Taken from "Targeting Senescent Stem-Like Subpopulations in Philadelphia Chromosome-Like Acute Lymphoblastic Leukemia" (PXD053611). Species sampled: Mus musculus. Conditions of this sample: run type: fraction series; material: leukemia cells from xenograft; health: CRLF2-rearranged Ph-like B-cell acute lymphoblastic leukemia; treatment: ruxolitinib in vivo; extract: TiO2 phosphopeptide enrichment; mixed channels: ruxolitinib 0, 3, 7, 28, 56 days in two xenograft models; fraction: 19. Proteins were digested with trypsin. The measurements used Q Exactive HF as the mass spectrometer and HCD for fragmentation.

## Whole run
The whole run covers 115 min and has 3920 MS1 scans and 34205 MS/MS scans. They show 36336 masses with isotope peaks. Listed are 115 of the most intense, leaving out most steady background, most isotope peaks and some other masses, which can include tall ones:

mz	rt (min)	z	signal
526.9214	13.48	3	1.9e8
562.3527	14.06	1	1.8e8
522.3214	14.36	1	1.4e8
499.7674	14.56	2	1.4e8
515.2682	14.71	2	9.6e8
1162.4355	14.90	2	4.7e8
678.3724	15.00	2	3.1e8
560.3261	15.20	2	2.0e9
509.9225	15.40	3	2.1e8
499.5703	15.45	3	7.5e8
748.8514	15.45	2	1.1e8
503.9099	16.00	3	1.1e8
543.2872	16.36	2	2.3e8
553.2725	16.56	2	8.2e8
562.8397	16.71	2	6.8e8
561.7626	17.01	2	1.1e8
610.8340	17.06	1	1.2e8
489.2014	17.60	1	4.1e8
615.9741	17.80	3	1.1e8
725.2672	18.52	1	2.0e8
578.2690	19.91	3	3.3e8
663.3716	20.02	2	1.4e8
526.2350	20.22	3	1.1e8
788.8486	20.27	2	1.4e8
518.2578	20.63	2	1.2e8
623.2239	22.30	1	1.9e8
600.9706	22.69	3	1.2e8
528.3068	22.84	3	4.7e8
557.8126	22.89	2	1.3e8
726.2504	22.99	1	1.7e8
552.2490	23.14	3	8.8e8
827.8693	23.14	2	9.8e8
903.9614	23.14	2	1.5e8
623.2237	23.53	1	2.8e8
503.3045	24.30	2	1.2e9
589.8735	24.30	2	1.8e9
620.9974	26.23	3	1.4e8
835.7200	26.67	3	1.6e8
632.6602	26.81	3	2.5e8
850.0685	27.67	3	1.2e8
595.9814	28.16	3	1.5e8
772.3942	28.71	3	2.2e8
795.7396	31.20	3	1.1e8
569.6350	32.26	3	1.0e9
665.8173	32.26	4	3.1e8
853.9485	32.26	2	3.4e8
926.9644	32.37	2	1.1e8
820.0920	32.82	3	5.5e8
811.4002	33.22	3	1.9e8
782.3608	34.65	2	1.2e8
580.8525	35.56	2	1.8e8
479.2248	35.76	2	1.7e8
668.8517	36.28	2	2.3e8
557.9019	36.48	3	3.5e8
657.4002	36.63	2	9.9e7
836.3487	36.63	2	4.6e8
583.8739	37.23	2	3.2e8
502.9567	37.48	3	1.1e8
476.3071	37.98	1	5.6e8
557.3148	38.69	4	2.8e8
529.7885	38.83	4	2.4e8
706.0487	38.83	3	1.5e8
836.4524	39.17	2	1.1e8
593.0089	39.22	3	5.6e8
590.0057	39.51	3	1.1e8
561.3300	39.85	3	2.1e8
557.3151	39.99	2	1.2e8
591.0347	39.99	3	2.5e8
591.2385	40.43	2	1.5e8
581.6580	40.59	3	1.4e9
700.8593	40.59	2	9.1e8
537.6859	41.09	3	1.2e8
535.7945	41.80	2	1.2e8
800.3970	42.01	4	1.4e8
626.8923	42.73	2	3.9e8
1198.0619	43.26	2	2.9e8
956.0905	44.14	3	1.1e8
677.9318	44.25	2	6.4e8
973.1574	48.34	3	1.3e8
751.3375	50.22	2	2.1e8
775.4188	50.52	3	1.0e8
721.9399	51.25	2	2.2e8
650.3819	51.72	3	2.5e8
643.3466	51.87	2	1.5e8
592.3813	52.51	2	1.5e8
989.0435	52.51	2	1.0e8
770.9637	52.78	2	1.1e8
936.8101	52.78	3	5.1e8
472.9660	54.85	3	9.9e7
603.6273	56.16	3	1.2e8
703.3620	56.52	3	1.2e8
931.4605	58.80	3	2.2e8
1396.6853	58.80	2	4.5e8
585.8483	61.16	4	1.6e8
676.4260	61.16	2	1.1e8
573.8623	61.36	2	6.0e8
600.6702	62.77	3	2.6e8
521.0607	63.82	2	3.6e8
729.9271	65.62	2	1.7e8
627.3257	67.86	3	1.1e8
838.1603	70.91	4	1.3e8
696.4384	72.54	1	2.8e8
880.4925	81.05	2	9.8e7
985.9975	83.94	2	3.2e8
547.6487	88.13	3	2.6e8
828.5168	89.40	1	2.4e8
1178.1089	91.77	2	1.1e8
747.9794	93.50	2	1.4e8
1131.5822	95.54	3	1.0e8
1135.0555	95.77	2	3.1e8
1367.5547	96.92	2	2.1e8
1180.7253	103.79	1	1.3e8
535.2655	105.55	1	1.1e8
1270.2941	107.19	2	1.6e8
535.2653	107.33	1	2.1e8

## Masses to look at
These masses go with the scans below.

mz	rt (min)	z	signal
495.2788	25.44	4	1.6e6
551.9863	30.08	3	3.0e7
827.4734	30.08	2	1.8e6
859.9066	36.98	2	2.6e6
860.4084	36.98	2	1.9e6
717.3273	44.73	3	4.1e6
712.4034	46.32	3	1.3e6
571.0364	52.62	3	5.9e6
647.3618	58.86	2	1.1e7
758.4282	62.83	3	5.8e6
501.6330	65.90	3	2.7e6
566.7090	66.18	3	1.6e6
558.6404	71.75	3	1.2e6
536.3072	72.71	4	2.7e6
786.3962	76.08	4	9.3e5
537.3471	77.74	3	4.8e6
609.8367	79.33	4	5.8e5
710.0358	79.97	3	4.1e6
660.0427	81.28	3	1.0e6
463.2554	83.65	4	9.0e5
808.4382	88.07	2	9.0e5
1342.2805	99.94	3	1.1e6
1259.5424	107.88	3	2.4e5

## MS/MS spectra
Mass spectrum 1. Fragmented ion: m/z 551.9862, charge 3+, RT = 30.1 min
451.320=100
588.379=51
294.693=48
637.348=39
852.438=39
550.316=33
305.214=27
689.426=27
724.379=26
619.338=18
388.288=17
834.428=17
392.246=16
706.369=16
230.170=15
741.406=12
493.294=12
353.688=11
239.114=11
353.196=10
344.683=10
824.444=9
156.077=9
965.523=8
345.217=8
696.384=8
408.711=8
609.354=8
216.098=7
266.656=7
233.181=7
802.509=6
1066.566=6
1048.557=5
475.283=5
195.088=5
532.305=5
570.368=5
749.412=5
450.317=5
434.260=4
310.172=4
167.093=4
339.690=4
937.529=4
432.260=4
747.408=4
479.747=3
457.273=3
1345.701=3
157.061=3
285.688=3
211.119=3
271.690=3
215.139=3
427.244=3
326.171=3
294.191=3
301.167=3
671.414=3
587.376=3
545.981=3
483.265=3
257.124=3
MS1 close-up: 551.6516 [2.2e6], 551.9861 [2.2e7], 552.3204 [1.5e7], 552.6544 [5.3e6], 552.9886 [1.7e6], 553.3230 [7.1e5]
Candidate sequences:
- [TMTpro]-STGSSQLTHK[TMTpro] 0.99
Matched peaks:
211.119: int(TH-28)
215.139: int(LT)
216.098: int(SQ)
239.114: int(TH)
294.693: y2(2+)
305.214: cleaved tag
345.217: y3(2+)
392.246: b1
451.320: y1
457.273: y5-17(2+)
475.283: b2-18
493.294: b2
532.305: b3-18
545.981: prec-18(3+)
550.316: b3
570.368: y2-18
588.379: y2
609.354: a4
619.338: b4-18
637.348: b4
671.414: y3-18
689.426: y3
696.384: a5
706.369: b5-18
724.379: b5
802.509: y4
824.444: a6
834.428: b6-18
852.438: b6
937.529: a7
965.523: b7
1048.557: b8-18
1066.566: b8

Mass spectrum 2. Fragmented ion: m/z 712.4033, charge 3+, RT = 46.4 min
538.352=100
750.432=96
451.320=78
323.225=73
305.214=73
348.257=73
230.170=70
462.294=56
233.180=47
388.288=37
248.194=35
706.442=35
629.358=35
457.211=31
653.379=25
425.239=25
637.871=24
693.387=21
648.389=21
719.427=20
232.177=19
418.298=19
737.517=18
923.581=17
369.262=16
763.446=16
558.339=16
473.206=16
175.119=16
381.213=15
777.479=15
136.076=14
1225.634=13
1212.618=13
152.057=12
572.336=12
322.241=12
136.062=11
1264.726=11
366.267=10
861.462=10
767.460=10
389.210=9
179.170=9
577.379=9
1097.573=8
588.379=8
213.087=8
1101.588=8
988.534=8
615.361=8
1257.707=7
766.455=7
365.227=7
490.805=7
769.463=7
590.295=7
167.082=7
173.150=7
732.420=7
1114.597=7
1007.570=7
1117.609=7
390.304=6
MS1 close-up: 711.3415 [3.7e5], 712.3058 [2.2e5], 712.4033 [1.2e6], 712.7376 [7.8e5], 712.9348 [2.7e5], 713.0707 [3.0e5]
Candidate sequences:
- [TMTpro]-K[TMTpro]ADGYNQPDSK[TMTpro] 0.99
Matched peaks:
136.076: imm(Y)
305.214: cleaved tag
369.262: b1(2+)
451.320: y1
462.294: b3(2+)
490.805: b4(2+)
538.352: y2
572.336: b5(2+)
629.358: b6(2+)
653.379: y3
693.387: b7(2+)
732.420: y4-18
737.517: b1
750.432: y4
861.462: y5-17
923.581: b3
1212.618: y8
1257.707: b6

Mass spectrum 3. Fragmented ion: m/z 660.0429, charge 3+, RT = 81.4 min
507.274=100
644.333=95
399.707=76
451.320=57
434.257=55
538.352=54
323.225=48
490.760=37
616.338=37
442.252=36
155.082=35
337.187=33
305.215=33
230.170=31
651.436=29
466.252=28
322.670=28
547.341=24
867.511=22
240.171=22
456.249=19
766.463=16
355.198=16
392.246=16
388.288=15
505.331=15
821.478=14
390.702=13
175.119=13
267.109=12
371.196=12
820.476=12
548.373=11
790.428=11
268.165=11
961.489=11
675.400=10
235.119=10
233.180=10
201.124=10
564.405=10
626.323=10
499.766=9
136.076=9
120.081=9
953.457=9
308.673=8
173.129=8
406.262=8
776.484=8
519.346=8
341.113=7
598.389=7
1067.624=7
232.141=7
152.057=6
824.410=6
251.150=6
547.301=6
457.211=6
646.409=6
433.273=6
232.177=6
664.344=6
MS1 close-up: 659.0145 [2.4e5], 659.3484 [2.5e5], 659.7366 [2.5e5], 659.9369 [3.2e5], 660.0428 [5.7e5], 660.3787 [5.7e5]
Candidate sequences:
- [TMTpro]-SDHPGISITDLSK[TMTpro] 0.99
Matched peaks:
155.082: int(PG)
173.129: int(IS-28)
201.124: int(IS)
235.119: int(HP)
268.165: int(PGI)
305.215: cleaved tag
322.670: b3(2+)
355.198: int(PGIS)
371.196: b4(2+)
390.702: b5-18(2+)
392.246: b1
399.707: b5(2+)
434.257: y5(2+)
451.320: y1
456.249: b6(2+)
490.760: b7-18(2+)
499.766: b7(2+)
507.274: b2
538.352: y2
547.301: b8-18(2+)
616.338: a3
626.323: b3-18
644.333: b3
651.436: y3
664.344: b10(2+)
766.463: y4
867.511: y5
1067.624: y7

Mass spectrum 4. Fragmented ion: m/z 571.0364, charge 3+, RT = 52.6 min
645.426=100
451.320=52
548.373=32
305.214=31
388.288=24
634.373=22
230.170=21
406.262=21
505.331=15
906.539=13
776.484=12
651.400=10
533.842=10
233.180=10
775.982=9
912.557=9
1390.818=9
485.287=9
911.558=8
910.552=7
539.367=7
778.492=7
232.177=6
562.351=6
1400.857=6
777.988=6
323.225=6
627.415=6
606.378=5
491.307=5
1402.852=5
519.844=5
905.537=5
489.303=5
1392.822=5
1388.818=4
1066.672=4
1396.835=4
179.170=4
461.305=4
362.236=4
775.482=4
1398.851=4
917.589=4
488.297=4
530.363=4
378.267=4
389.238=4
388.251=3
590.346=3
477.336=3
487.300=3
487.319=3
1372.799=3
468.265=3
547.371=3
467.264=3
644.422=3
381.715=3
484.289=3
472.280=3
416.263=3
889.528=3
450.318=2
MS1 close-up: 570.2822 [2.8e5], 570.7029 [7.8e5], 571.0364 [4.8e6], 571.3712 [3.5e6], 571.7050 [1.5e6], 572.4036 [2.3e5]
Candidate sequences:
- [TMTpro]-TVEK[TMTpro]PPK[TMTpro] 0.99
Matched peaks:
305.214: cleaved tag
378.267: a1
406.262: b1
451.320: y1
477.336: a2
487.319: b2-18
505.331: b2
530.363: y2-18
533.842: b4(2+)
539.367: y4(2+)
548.373: y2
562.351: int(EK[TMTpro])
606.378: a3
627.415: y3-18
634.373: b3
644.422: y6-18(2+)
645.426: y3
1066.672: b4

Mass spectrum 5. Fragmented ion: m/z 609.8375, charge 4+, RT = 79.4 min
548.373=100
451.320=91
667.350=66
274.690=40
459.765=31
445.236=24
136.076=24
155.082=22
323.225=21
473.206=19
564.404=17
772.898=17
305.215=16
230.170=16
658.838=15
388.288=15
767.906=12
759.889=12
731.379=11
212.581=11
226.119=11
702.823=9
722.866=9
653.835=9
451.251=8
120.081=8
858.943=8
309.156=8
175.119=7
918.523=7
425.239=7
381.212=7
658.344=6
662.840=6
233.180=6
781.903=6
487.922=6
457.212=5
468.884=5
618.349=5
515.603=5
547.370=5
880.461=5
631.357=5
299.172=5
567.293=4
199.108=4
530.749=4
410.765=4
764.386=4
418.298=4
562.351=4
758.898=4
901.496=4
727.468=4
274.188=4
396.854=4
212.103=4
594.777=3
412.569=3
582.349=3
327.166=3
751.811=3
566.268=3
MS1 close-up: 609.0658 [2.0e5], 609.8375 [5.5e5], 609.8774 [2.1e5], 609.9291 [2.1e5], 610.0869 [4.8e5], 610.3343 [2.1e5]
Candidate sequences:
- [TMTpro]-RRWDQTADQTPGATPK[TMTpro] 0.90
Matched peaks:
155.082: int(PG)
199.108: int(TP)
226.119: int(PGA)
274.690: y2(2+)
305.215: cleaved tag
309.156: int(QTP-18)
327.166: int(QTP)
445.236: b8(3+)
451.251: b4-17(2+)
451.320: y1
459.765: b4(2+)
487.922: b9(3+)
548.373: y2
658.344: b8-18(2+)
658.838: b8-17(2+)
667.350: b8(2+)
722.866: b9-17(2+)
731.379: b9(2+)
772.898: b10-18(2+)
781.903: b10(2+)
858.943: b12(2+)
901.496: b4-17
918.523: b4

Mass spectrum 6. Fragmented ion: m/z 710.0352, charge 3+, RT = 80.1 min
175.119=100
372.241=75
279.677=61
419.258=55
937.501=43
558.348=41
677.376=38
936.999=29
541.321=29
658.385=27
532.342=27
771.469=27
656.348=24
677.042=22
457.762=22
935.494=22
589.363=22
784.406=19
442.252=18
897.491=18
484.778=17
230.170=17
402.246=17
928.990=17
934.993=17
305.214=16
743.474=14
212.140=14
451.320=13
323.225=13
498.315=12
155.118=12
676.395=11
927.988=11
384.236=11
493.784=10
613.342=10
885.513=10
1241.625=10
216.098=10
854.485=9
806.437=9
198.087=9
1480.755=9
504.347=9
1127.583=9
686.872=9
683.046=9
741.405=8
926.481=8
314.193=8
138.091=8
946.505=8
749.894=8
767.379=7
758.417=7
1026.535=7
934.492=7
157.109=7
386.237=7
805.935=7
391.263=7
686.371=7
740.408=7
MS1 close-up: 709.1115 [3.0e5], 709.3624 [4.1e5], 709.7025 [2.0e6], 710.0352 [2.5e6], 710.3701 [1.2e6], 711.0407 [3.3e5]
Candidate sequences: unassigned

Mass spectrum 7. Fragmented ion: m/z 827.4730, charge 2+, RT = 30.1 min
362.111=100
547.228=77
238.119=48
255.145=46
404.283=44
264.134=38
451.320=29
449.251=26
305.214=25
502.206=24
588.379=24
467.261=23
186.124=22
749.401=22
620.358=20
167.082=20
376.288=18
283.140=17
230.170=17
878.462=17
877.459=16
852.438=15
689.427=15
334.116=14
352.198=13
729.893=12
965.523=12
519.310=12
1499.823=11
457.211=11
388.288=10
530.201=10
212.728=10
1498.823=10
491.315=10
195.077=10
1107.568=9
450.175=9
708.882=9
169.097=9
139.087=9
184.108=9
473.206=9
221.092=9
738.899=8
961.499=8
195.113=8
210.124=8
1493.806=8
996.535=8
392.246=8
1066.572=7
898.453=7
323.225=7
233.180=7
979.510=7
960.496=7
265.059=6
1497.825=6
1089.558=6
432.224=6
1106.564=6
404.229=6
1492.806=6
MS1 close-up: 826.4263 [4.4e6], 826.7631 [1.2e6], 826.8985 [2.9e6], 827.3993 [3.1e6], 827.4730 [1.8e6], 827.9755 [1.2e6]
Same neutral mass as scan 1, at another charge and at about the same time. The peaks in common include scan 1's b1, b6, b7, b8, y1, y2 and y3.
Candidate sequences:
- [TMTpro]-STGSSQLTHK[TMTpro] 0.90
Matched peaks:
305.214: cleaved tag
392.246: b1
451.320: y1
588.379: y2
689.427: y3
852.438: b6
965.523: b7
1066.572: b8

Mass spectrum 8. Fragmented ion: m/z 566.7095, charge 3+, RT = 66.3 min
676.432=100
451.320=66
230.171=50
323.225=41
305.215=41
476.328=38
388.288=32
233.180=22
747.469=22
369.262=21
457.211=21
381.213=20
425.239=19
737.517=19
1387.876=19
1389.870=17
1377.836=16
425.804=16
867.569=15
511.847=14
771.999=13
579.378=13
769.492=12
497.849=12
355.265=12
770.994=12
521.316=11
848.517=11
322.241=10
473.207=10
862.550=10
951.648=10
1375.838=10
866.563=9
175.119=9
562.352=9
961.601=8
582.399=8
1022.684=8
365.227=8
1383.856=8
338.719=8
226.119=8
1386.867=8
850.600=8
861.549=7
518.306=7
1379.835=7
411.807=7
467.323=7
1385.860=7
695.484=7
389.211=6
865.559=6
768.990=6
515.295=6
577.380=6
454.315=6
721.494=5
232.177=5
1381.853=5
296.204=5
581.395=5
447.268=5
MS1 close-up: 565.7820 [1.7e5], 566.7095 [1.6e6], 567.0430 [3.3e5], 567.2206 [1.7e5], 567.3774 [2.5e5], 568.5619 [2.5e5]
Candidate sequences:
- [TMTpro]-K[TMTpro]LTAPQK[TMTpro] 0.99
Matched peaks:
305.215: cleaved tag
338.719: y3(2+)
369.262: b1(2+)
425.804: b2(2+)
451.320: y1
467.323: b3-18(2+)
476.328: b3(2+)
511.847: b4(2+)
562.352: y2-17
579.378: y2
676.432: y3
737.517: b1
747.469: y4
848.517: y5
850.600: b2
951.648: b3
961.601: y6
1022.684: b4

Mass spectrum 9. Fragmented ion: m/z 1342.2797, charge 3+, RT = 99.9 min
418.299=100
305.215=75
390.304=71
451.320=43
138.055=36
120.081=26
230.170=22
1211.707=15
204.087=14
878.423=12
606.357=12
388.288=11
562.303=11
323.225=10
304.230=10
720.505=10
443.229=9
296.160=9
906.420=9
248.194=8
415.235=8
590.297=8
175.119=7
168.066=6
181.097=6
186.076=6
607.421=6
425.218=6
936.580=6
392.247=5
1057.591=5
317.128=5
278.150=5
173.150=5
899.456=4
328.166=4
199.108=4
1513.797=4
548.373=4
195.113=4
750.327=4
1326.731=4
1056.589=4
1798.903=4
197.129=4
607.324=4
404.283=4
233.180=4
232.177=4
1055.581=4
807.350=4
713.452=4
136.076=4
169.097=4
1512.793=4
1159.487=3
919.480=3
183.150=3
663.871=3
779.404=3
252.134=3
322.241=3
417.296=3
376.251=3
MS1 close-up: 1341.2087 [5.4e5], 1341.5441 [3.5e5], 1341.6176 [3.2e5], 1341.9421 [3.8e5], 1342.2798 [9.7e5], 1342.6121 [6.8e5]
Candidate sequences:
- [TMTpro]-LPPTFFC[Carbamidomethyl]GVC[Carbamidomethyl]S[Phospho]DTDEDNGNGEDFQSELRK[TMTpro] at M+2 0.50
- [TMTpro]-LPPTFFC[Carbamidomethyl]GVC[Carbamidomethyl]SDT[Phospho]DEDNGNGEDFQSELRK[TMTpro] at M+2 0.25
- [TMTpro]-LPPT[Phospho]FFC[Carbamidomethyl]GVC[Carbamidomethyl]SDTDEDNGNGEDFQSELRK[TMTpro] at M+2 0.10
The peaks do not settle the modification site.
Matched peaks, taking the likeliest candidate:
120.081: imm(F)
181.097: int(PT-18)
195.113: int(PP)
199.108: int(PT)
278.150: int(PPT-18)
296.160: int(PPT)
305.215: cleaved tag
317.128: int(C[Carbamidomethyl]GV)
390.304: a1
418.299: b1
443.229: int(PPTF)
451.320: y1
590.297: int(PPTFF)
606.357: y7(2+)
607.421: y2
663.871: y8(2+)
713.452: b4
720.505: y3
750.327: int(PPTFFC[Carbamidomethyl])
899.456: y13(2+)
936.580: y5
1211.707: y7
1326.731: y8
1512.793: y10
1513.797: y10+i

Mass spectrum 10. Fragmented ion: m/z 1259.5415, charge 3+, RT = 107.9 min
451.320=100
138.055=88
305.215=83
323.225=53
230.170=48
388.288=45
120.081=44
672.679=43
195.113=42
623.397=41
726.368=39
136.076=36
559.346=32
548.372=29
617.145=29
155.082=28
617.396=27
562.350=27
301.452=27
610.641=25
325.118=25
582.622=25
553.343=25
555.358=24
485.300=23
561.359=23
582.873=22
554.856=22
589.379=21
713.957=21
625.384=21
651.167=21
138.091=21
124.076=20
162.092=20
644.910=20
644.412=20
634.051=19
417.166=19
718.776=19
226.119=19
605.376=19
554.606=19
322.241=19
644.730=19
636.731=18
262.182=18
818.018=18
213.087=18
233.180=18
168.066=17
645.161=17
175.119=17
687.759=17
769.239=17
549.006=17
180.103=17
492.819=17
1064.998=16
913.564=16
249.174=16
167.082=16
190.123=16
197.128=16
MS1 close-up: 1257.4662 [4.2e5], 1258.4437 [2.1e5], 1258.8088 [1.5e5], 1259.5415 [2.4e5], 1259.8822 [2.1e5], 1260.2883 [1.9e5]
Candidate sequences: unassigned

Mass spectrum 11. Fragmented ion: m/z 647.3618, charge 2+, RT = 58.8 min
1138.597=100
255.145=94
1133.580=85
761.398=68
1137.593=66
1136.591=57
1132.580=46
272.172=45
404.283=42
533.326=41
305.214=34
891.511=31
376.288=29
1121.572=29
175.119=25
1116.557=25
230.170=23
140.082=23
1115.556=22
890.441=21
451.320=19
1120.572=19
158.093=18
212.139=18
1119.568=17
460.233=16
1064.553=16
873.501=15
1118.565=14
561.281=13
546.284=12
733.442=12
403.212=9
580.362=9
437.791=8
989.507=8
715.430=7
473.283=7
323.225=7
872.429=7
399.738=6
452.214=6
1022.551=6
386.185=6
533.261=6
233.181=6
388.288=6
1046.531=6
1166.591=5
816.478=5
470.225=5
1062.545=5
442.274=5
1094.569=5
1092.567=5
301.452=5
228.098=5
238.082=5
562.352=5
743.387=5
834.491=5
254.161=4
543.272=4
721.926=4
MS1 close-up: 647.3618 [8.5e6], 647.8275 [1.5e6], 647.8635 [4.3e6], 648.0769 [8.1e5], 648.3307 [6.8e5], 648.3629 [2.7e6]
Candidate sequences:
- [TMTpro]-VELSTGMPR 0.99
Matched peaks:
158.093: y1-17
175.119: y1
254.161: y2-18
255.145: y2-17
272.172: y2
305.214: cleaved tag
376.288: a1
386.185: y3-17
403.212: y3
404.283: b1
460.233: y4
533.326: b2
543.272: y5-18
561.281: y5
715.430: b4-18
733.442: b4
743.387: y7-18
761.398: y7
816.478: b5-18
834.491: b5
872.429: y8-18
873.501: b6-18
890.441: y8
891.511: b6
1022.551: b7

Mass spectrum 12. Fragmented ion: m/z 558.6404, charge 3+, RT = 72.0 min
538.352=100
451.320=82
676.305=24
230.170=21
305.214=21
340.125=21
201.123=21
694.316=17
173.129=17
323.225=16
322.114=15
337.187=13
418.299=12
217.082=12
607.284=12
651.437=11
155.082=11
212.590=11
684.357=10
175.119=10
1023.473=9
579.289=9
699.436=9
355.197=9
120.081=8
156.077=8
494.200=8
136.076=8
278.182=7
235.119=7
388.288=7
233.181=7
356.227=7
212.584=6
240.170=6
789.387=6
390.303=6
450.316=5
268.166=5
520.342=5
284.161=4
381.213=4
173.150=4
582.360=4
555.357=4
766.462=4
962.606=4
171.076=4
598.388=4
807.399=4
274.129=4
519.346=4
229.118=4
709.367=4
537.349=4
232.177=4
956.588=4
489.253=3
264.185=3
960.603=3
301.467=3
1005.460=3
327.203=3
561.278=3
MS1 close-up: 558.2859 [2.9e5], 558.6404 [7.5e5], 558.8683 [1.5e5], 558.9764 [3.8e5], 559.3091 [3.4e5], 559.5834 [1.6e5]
Against scan 3, this peptide measures about 304.21 Da lighter. Shared peaks include scan 3's y1, y2, y3 and y4. Shifted by that mass: scan 3's b3 to 340.125.
Candidate sequences:
- SDHPGISITDLSK[TMTpro] 0.99
Matched peaks:
155.082: int(PG)
173.129: int(IS-28)
201.123: int(IS)
217.082: int(TD)
229.118: int(DL)
235.119: int(HP)
268.166: int(PGI)
305.214: cleaved tag
322.114: b3-18
340.125: b3
355.197: int(PGIS)
451.320: y1
494.200: b5
520.342: y2-18
538.352: y2
579.289: a6
607.284: b6
651.437: y3
676.305: b7-18
694.316: b7
766.462: y4
789.387: b8-18
807.399: b8
1005.460: b10-18
1023.473: b10

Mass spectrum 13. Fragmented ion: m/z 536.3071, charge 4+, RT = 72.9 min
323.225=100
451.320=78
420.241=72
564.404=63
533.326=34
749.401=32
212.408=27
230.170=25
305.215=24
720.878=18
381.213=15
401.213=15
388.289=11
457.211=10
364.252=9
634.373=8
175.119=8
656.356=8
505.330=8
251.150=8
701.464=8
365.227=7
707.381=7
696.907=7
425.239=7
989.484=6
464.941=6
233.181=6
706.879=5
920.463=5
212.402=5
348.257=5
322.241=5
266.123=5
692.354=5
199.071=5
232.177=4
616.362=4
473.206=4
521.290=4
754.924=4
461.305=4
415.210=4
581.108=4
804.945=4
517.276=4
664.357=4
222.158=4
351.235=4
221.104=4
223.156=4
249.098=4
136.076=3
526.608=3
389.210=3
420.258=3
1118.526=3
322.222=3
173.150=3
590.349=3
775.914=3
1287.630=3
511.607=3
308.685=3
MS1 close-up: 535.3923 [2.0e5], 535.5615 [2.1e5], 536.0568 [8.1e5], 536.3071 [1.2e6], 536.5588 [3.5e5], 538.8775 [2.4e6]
Candidate sequences:
- [TMTpro]-LT[Phospho]S[Phospho]LK[TMTpro]EHIK[TMTpro] at M+1 0.95
Matched peaks:
305.215: cleaved tag
351.235: y3(2+)
451.320: y1
526.608: b7(3+)
564.404: y2
656.356: b5(2+)
701.464: y3
720.878: b6(2+)

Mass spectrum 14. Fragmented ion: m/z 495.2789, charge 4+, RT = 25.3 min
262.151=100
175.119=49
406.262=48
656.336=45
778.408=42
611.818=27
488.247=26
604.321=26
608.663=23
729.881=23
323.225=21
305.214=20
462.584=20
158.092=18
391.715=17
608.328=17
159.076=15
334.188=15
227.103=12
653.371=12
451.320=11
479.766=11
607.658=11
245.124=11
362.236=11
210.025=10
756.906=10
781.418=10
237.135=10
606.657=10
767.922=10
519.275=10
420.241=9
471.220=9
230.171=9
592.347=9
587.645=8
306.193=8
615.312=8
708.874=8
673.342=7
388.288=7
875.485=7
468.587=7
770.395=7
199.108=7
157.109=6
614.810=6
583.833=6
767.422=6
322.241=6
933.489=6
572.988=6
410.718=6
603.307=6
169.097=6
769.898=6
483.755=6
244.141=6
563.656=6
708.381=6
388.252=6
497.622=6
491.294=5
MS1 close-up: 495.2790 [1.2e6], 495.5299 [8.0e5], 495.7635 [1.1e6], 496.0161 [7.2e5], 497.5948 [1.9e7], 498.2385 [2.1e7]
Candidate sequences:
- [TMTpro]-TPPRPQGQRPAPESR 0.99
Matched peaks:
157.109: y1-18
158.092: y1-17
169.097: int(PA)
175.119: y1
199.108: int(PE-28)
227.103: int(PE)
244.141: y2-18
245.124: y2-17
262.151: y2
305.214: cleaved tag
406.262: b1
471.220: y4-17
488.247: y4
491.294: b6(2+)
497.622: b11(3+)
572.988: b13(3+)
583.833: b8(2+)
603.307: y11-17(2+)
611.818: y11(2+)
653.371: b9-17(2+)
656.336: y6
729.881: y13-17(2+)
778.408: y14-17(2+)

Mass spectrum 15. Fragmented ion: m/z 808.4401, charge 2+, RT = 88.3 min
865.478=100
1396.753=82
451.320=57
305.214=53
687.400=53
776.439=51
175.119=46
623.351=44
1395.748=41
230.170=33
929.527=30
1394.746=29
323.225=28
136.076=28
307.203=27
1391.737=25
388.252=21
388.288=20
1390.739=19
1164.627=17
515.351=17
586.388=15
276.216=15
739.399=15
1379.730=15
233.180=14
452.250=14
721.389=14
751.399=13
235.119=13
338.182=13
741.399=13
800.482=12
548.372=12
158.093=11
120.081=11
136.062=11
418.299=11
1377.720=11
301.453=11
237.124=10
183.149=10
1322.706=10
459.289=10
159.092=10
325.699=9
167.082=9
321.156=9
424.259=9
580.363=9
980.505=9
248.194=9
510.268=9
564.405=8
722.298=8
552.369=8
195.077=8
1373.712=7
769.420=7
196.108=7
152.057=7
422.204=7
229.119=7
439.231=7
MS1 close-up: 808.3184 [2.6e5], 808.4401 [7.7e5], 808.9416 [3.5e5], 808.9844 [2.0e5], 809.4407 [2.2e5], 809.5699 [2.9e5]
Candidate sequences:
- [TMTpro]-M[Oxidation]ALDIEIATYR 0.99
Matched peaks:
136.076: imm(Y)
158.093: y1-17
175.119: y1
305.214: cleaved tag
321.156: y2-17
338.182: y2
422.204: y3-17
424.259: a1
439.231: y3
452.250: b1
459.289: b2-64
510.268: y4
623.351: y5
687.400: b4-64
751.399: b4
776.439: prec-64(2+)
800.482: b5-64
865.478: y7
929.527: b6-64
980.505: y8
1164.627: y10

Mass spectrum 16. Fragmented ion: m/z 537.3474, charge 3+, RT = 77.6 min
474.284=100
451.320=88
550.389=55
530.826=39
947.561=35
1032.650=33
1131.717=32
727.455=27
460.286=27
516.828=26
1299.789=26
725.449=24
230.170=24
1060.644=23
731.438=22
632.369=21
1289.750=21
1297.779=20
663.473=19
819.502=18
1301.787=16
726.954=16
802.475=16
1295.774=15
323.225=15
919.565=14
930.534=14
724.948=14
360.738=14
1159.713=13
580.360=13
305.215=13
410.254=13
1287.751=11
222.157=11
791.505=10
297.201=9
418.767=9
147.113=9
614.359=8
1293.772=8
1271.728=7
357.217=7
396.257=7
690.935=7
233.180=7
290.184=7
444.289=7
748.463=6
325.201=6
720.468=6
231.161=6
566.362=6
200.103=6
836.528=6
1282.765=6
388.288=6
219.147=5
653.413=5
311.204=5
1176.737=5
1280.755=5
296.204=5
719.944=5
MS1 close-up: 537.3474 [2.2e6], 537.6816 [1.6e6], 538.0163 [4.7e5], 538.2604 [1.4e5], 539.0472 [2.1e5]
Candidate sequences:
- [TMTpro]-RSTVAQLVK[TMTpro] 0.99
Matched peaks:
200.103: int(AQ)
231.161: b1(2+)
305.215: cleaved tag
325.201: b3(2+)
410.254: b5(2+)
451.320: y1
474.284: b6(2+)
530.826: b7(2+)
550.389: y2
566.362: y8-18(2+)
580.360: b8(2+)
632.369: b3-17
663.473: y3
720.468: a4
731.438: b4-17
748.463: b4
791.505: a5
802.475: b5-17
819.502: b5
919.565: a6
930.534: b6-17
947.561: b6
1032.650: a7
1060.644: b7
1131.717: y8-18
1159.713: b8

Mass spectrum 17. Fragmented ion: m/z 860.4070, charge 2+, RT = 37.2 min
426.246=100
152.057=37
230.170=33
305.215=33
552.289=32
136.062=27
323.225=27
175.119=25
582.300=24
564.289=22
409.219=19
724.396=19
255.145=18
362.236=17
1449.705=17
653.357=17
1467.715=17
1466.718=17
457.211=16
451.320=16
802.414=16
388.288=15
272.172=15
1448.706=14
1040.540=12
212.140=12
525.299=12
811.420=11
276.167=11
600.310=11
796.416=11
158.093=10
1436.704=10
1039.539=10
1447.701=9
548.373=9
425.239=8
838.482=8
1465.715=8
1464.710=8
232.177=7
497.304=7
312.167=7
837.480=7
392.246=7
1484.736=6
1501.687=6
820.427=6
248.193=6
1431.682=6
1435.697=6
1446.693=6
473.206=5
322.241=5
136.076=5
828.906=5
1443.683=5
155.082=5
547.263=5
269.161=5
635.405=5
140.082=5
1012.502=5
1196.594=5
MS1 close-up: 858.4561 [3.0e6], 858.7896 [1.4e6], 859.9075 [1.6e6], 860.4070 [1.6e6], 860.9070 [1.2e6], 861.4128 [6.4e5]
Candidate sequences:
- [TMTpro]-GYQALSDSS[Phospho]PGPR at M+1 0.85
- [TMTpro]-GYQALSDS[Phospho]SPGPR at M+1 0.10
The peaks do not settle the modification site.
Matched peaks, taking the likeliest candidate:
136.076: imm(Y)
158.093: y1-17
175.119: y1
255.145: y2-17
272.172: y2
305.215: cleaved tag
312.167: y3-17
362.236: b1
409.219: y4-17
426.246: y4
497.304: a2
525.299: b2
582.300: y6-98
653.357: b3
724.396: b4
837.480: b5
838.482: b5+i
1039.539: b7
1040.540: b7+i

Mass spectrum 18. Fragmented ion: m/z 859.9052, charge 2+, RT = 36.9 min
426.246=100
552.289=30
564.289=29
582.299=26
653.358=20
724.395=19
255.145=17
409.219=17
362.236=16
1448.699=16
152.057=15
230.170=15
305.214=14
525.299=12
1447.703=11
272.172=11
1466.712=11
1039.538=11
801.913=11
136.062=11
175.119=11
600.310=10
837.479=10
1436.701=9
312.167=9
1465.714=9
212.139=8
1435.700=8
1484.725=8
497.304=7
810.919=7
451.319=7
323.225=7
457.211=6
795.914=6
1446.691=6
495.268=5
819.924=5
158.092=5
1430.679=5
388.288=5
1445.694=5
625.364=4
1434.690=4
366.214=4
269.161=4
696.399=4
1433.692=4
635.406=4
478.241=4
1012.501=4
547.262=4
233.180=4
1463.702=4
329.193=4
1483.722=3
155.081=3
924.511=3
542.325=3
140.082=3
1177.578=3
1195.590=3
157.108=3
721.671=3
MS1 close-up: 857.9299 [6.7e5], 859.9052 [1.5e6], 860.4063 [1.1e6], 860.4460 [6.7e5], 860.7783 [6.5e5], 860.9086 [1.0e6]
Candidate sequences:
- [TMTpro]-GYQALSDSS[Phospho]PGPR 0.98
Matched peaks:
155.081: int(PG)
157.108: y1-18
158.092: y1-17
175.119: y1
255.145: y2-17
272.172: y2
305.214: cleaved tag
312.167: y3-17
329.193: y3
362.236: b1
409.219: y4-17
426.246: y4
495.268: y5-98
497.304: a2
525.299: b2
582.299: y6-98
625.364: a3
653.358: b3
696.399: a4
724.395: b4
810.919: prec-98(2+)
837.479: b5
924.511: b6
1039.538: b7
1195.590: b9-98

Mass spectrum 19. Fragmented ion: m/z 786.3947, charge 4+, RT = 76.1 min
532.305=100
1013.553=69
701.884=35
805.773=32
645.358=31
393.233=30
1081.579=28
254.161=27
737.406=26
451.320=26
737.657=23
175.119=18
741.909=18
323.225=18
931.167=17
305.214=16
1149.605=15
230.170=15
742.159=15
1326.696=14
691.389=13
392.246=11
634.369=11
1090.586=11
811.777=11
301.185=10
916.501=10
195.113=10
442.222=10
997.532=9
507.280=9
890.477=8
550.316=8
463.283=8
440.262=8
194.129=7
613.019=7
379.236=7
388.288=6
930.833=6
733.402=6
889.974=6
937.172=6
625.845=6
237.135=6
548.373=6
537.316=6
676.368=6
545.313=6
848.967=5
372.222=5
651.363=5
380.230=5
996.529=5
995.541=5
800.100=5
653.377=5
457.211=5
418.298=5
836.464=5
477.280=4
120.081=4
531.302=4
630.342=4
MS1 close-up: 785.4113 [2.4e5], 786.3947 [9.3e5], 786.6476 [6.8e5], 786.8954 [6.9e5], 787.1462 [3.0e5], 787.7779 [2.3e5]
Candidate sequences:
- [TMTpro]-SAS[Phospho]PRPAPAETLRPFS[Phospho]PPQGPPPPAR 0.99
Matched peaks:
120.081: imm(F)
175.119: y1
195.113: int(PP)
254.161: int(PR)
305.214: cleaved tag
392.246: b1
393.233: b5-98(2+)
440.262: y4
442.222: b5(2+)
463.283: b2
477.280: b7-98(2+)
507.280: y10(2+)
532.305: b3-98
537.316: y5
625.845: b10-98(2+)
634.369: y6
676.368: b11-98(2+)
691.389: y7
741.909: y14-98(2+)
848.967: y16-98(2+)
916.501: y9
996.529: y10-17
997.532: y19-98(2+)
1013.553: y10
1081.579: y21-98(2+)
1326.696: y13-98

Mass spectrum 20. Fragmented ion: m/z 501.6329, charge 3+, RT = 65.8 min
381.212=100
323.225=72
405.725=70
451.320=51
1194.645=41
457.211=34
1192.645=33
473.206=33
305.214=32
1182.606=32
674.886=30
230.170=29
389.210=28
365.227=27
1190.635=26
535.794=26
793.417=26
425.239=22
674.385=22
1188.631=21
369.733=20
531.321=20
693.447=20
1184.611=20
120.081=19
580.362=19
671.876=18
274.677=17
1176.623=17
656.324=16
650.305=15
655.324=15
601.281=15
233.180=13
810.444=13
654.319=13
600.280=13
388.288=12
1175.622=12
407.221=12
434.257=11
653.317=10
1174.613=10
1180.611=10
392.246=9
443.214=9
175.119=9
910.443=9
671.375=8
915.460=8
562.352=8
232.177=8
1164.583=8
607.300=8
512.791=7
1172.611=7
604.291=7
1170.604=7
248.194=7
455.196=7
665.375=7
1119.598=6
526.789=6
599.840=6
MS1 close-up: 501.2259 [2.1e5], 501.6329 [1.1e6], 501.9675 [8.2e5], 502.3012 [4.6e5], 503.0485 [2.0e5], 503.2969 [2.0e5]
Candidate sequences:
- [TMTpro]-SRFDLEK[TMTpro] 0.95
Matched peaks:
120.081: imm(F)
274.677: b2(2+)
305.214: cleaved tag
392.246: b1
405.725: b4(2+)
451.320: y1
526.789: b6(2+)
531.321: b2-17
562.352: y2-18
580.362: y2
693.447: y3
793.417: b4-17
810.444: b4

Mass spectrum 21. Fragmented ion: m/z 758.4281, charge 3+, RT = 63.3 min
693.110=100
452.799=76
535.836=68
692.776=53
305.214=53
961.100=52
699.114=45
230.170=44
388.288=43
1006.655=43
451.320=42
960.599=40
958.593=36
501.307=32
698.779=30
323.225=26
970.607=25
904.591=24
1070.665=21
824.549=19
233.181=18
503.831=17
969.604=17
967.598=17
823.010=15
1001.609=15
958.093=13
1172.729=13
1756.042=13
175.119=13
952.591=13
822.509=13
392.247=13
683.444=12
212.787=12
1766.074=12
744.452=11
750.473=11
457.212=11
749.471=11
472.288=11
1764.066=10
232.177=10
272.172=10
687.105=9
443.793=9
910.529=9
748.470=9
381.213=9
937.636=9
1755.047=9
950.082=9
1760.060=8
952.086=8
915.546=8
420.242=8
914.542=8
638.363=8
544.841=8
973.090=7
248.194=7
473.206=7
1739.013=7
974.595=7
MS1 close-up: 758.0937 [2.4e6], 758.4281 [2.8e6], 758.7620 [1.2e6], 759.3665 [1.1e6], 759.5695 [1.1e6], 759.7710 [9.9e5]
Candidate sequences: no confident match

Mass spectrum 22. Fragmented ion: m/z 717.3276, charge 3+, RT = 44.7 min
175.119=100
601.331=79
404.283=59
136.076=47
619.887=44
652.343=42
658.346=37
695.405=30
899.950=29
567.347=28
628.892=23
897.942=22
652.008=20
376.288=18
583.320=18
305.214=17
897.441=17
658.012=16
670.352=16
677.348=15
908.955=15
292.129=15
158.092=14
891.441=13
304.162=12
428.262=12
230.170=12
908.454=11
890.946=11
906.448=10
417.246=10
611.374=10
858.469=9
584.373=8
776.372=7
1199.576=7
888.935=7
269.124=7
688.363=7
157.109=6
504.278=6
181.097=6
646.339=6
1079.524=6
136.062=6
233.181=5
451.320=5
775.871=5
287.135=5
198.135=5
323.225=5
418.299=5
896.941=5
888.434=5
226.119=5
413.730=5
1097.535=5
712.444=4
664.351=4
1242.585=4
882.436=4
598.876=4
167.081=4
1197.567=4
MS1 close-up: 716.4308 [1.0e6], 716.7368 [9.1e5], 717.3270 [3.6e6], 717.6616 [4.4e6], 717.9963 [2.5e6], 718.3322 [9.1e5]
Candidate sequences:
- [TMTpro]-VYQYSNS[Phospho]RS[Phospho]PSLER 0.50
- [TMTpro]-VYQYS[Phospho]NSRS[Phospho]PSLER 0.40
The peaks do not settle the modification site.
Matched peaks, taking the likeliest candidate:
136.076: imm(Y)
157.109: y1-18
158.092: y1-17
175.119: y1
287.135: y2-17
292.129: int(YQ)
304.162: y2
305.214: cleaved tag
376.288: a1
404.283: b1
413.730: y7-98(2+)
417.246: y3
504.278: y4
567.347: b2
583.320: y5-18
601.331: y5
670.352: y6-98
695.405: b3
858.469: b4

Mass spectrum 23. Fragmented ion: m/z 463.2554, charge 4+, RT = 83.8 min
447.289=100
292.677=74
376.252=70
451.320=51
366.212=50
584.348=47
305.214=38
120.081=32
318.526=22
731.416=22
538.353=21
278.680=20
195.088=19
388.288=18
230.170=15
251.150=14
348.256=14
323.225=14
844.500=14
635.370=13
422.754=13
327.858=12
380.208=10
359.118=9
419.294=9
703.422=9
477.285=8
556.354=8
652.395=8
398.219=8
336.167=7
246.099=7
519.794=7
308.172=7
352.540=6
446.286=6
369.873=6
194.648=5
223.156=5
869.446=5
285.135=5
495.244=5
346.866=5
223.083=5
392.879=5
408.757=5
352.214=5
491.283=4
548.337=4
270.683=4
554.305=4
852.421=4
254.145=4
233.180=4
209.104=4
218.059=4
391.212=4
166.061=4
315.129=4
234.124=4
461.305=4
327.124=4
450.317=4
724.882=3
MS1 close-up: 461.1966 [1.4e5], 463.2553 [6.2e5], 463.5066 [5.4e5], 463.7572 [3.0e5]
Candidate sequences:
- [TMTpro]-AAHFLHGC[Carbamidomethyl]NSK[TMTpro] 0.99
Matched peaks:
120.081: imm(F)
195.088: int(HG)
209.104: int(AH)
218.059: int(GC[Carbamidomethyl])
223.156: int(LH-28)
251.150: int(LH)
285.135: int(HF)
292.677: b3(2+)
305.214: cleaved tag
308.172: int(LHG)
327.858: b6(3+)
346.866: b7(3+)
348.256: a1
366.212: b4(2+)
376.252: b1
398.219: int(HFL)
419.294: a2
422.754: b5(2+)
447.289: b2
451.320: y1
491.283: b6(2+)
495.244: y6-17(2+)
519.794: b7(2+)
538.353: y2
556.354: a3
584.348: b3
635.370: y3-17
652.395: y3
703.422: a4
731.416: b4
844.500: b5
852.421: y5-17
869.446: y5

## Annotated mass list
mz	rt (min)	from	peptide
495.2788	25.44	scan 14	[TMTpro]-TPPRPQGQRPAPESR
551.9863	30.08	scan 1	[TMTpro]-STGSSQLTHK[TMTpro]
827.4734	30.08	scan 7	[TMTpro]-STGSSQLTHK[TMTpro]
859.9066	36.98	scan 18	[TMTpro]-GYQALSDSS[Phospho]PGPR
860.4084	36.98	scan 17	[TMTpro]-GYQALSDSS[Phospho]PGPR at M+1 (site uncertain)
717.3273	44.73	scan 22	[TMTpro]-VYQYSNS[Phospho]RS[Phospho]PSLER (site uncertain)
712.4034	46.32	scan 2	[TMTpro]-K[TMTpro]ADGYNQPDSK[TMTpro]
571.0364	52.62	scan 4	[TMTpro]-TVEK[TMTpro]PPK[TMTpro]
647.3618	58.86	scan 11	[TMTpro]-VELSTGMPR
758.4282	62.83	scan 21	unknown
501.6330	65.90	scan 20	[TMTpro]-SRFDLEK[TMTpro]
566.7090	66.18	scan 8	[TMTpro]-K[TMTpro]LTAPQK[TMTpro]
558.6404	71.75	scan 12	SDHPGISITDLSK[TMTpro]
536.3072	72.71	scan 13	[TMTpro]-LT[Phospho]S[Phospho]LK[TMTpro]EHIK[TMTpro] at M+1
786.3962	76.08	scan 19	[TMTpro]-SAS[Phospho]PRPAPAETLRPFS[Phospho]PPQGPPPPAR
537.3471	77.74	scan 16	[TMTpro]-RSTVAQLVK[TMTpro]
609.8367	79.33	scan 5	[TMTpro]-RRWDQTADQTPGATPK[TMTpro]
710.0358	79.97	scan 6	unknown
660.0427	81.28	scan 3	[TMTpro]-SDHPGISITDLSK[TMTpro]
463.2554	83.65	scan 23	[TMTpro]-AAHFLHGC[Carbamidomethyl]NSK[TMTpro]
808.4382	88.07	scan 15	[TMTpro]-M[Oxidation]ALDIEIATYR
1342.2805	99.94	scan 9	[TMTpro]-LPPTFFC[Carbamidomethyl]GVC[Carbamidomethyl]S[Phospho]DTDEDNGNGEDFQSELRK[TMTpro] at M+2 (site uncertain)
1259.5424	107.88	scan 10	unknown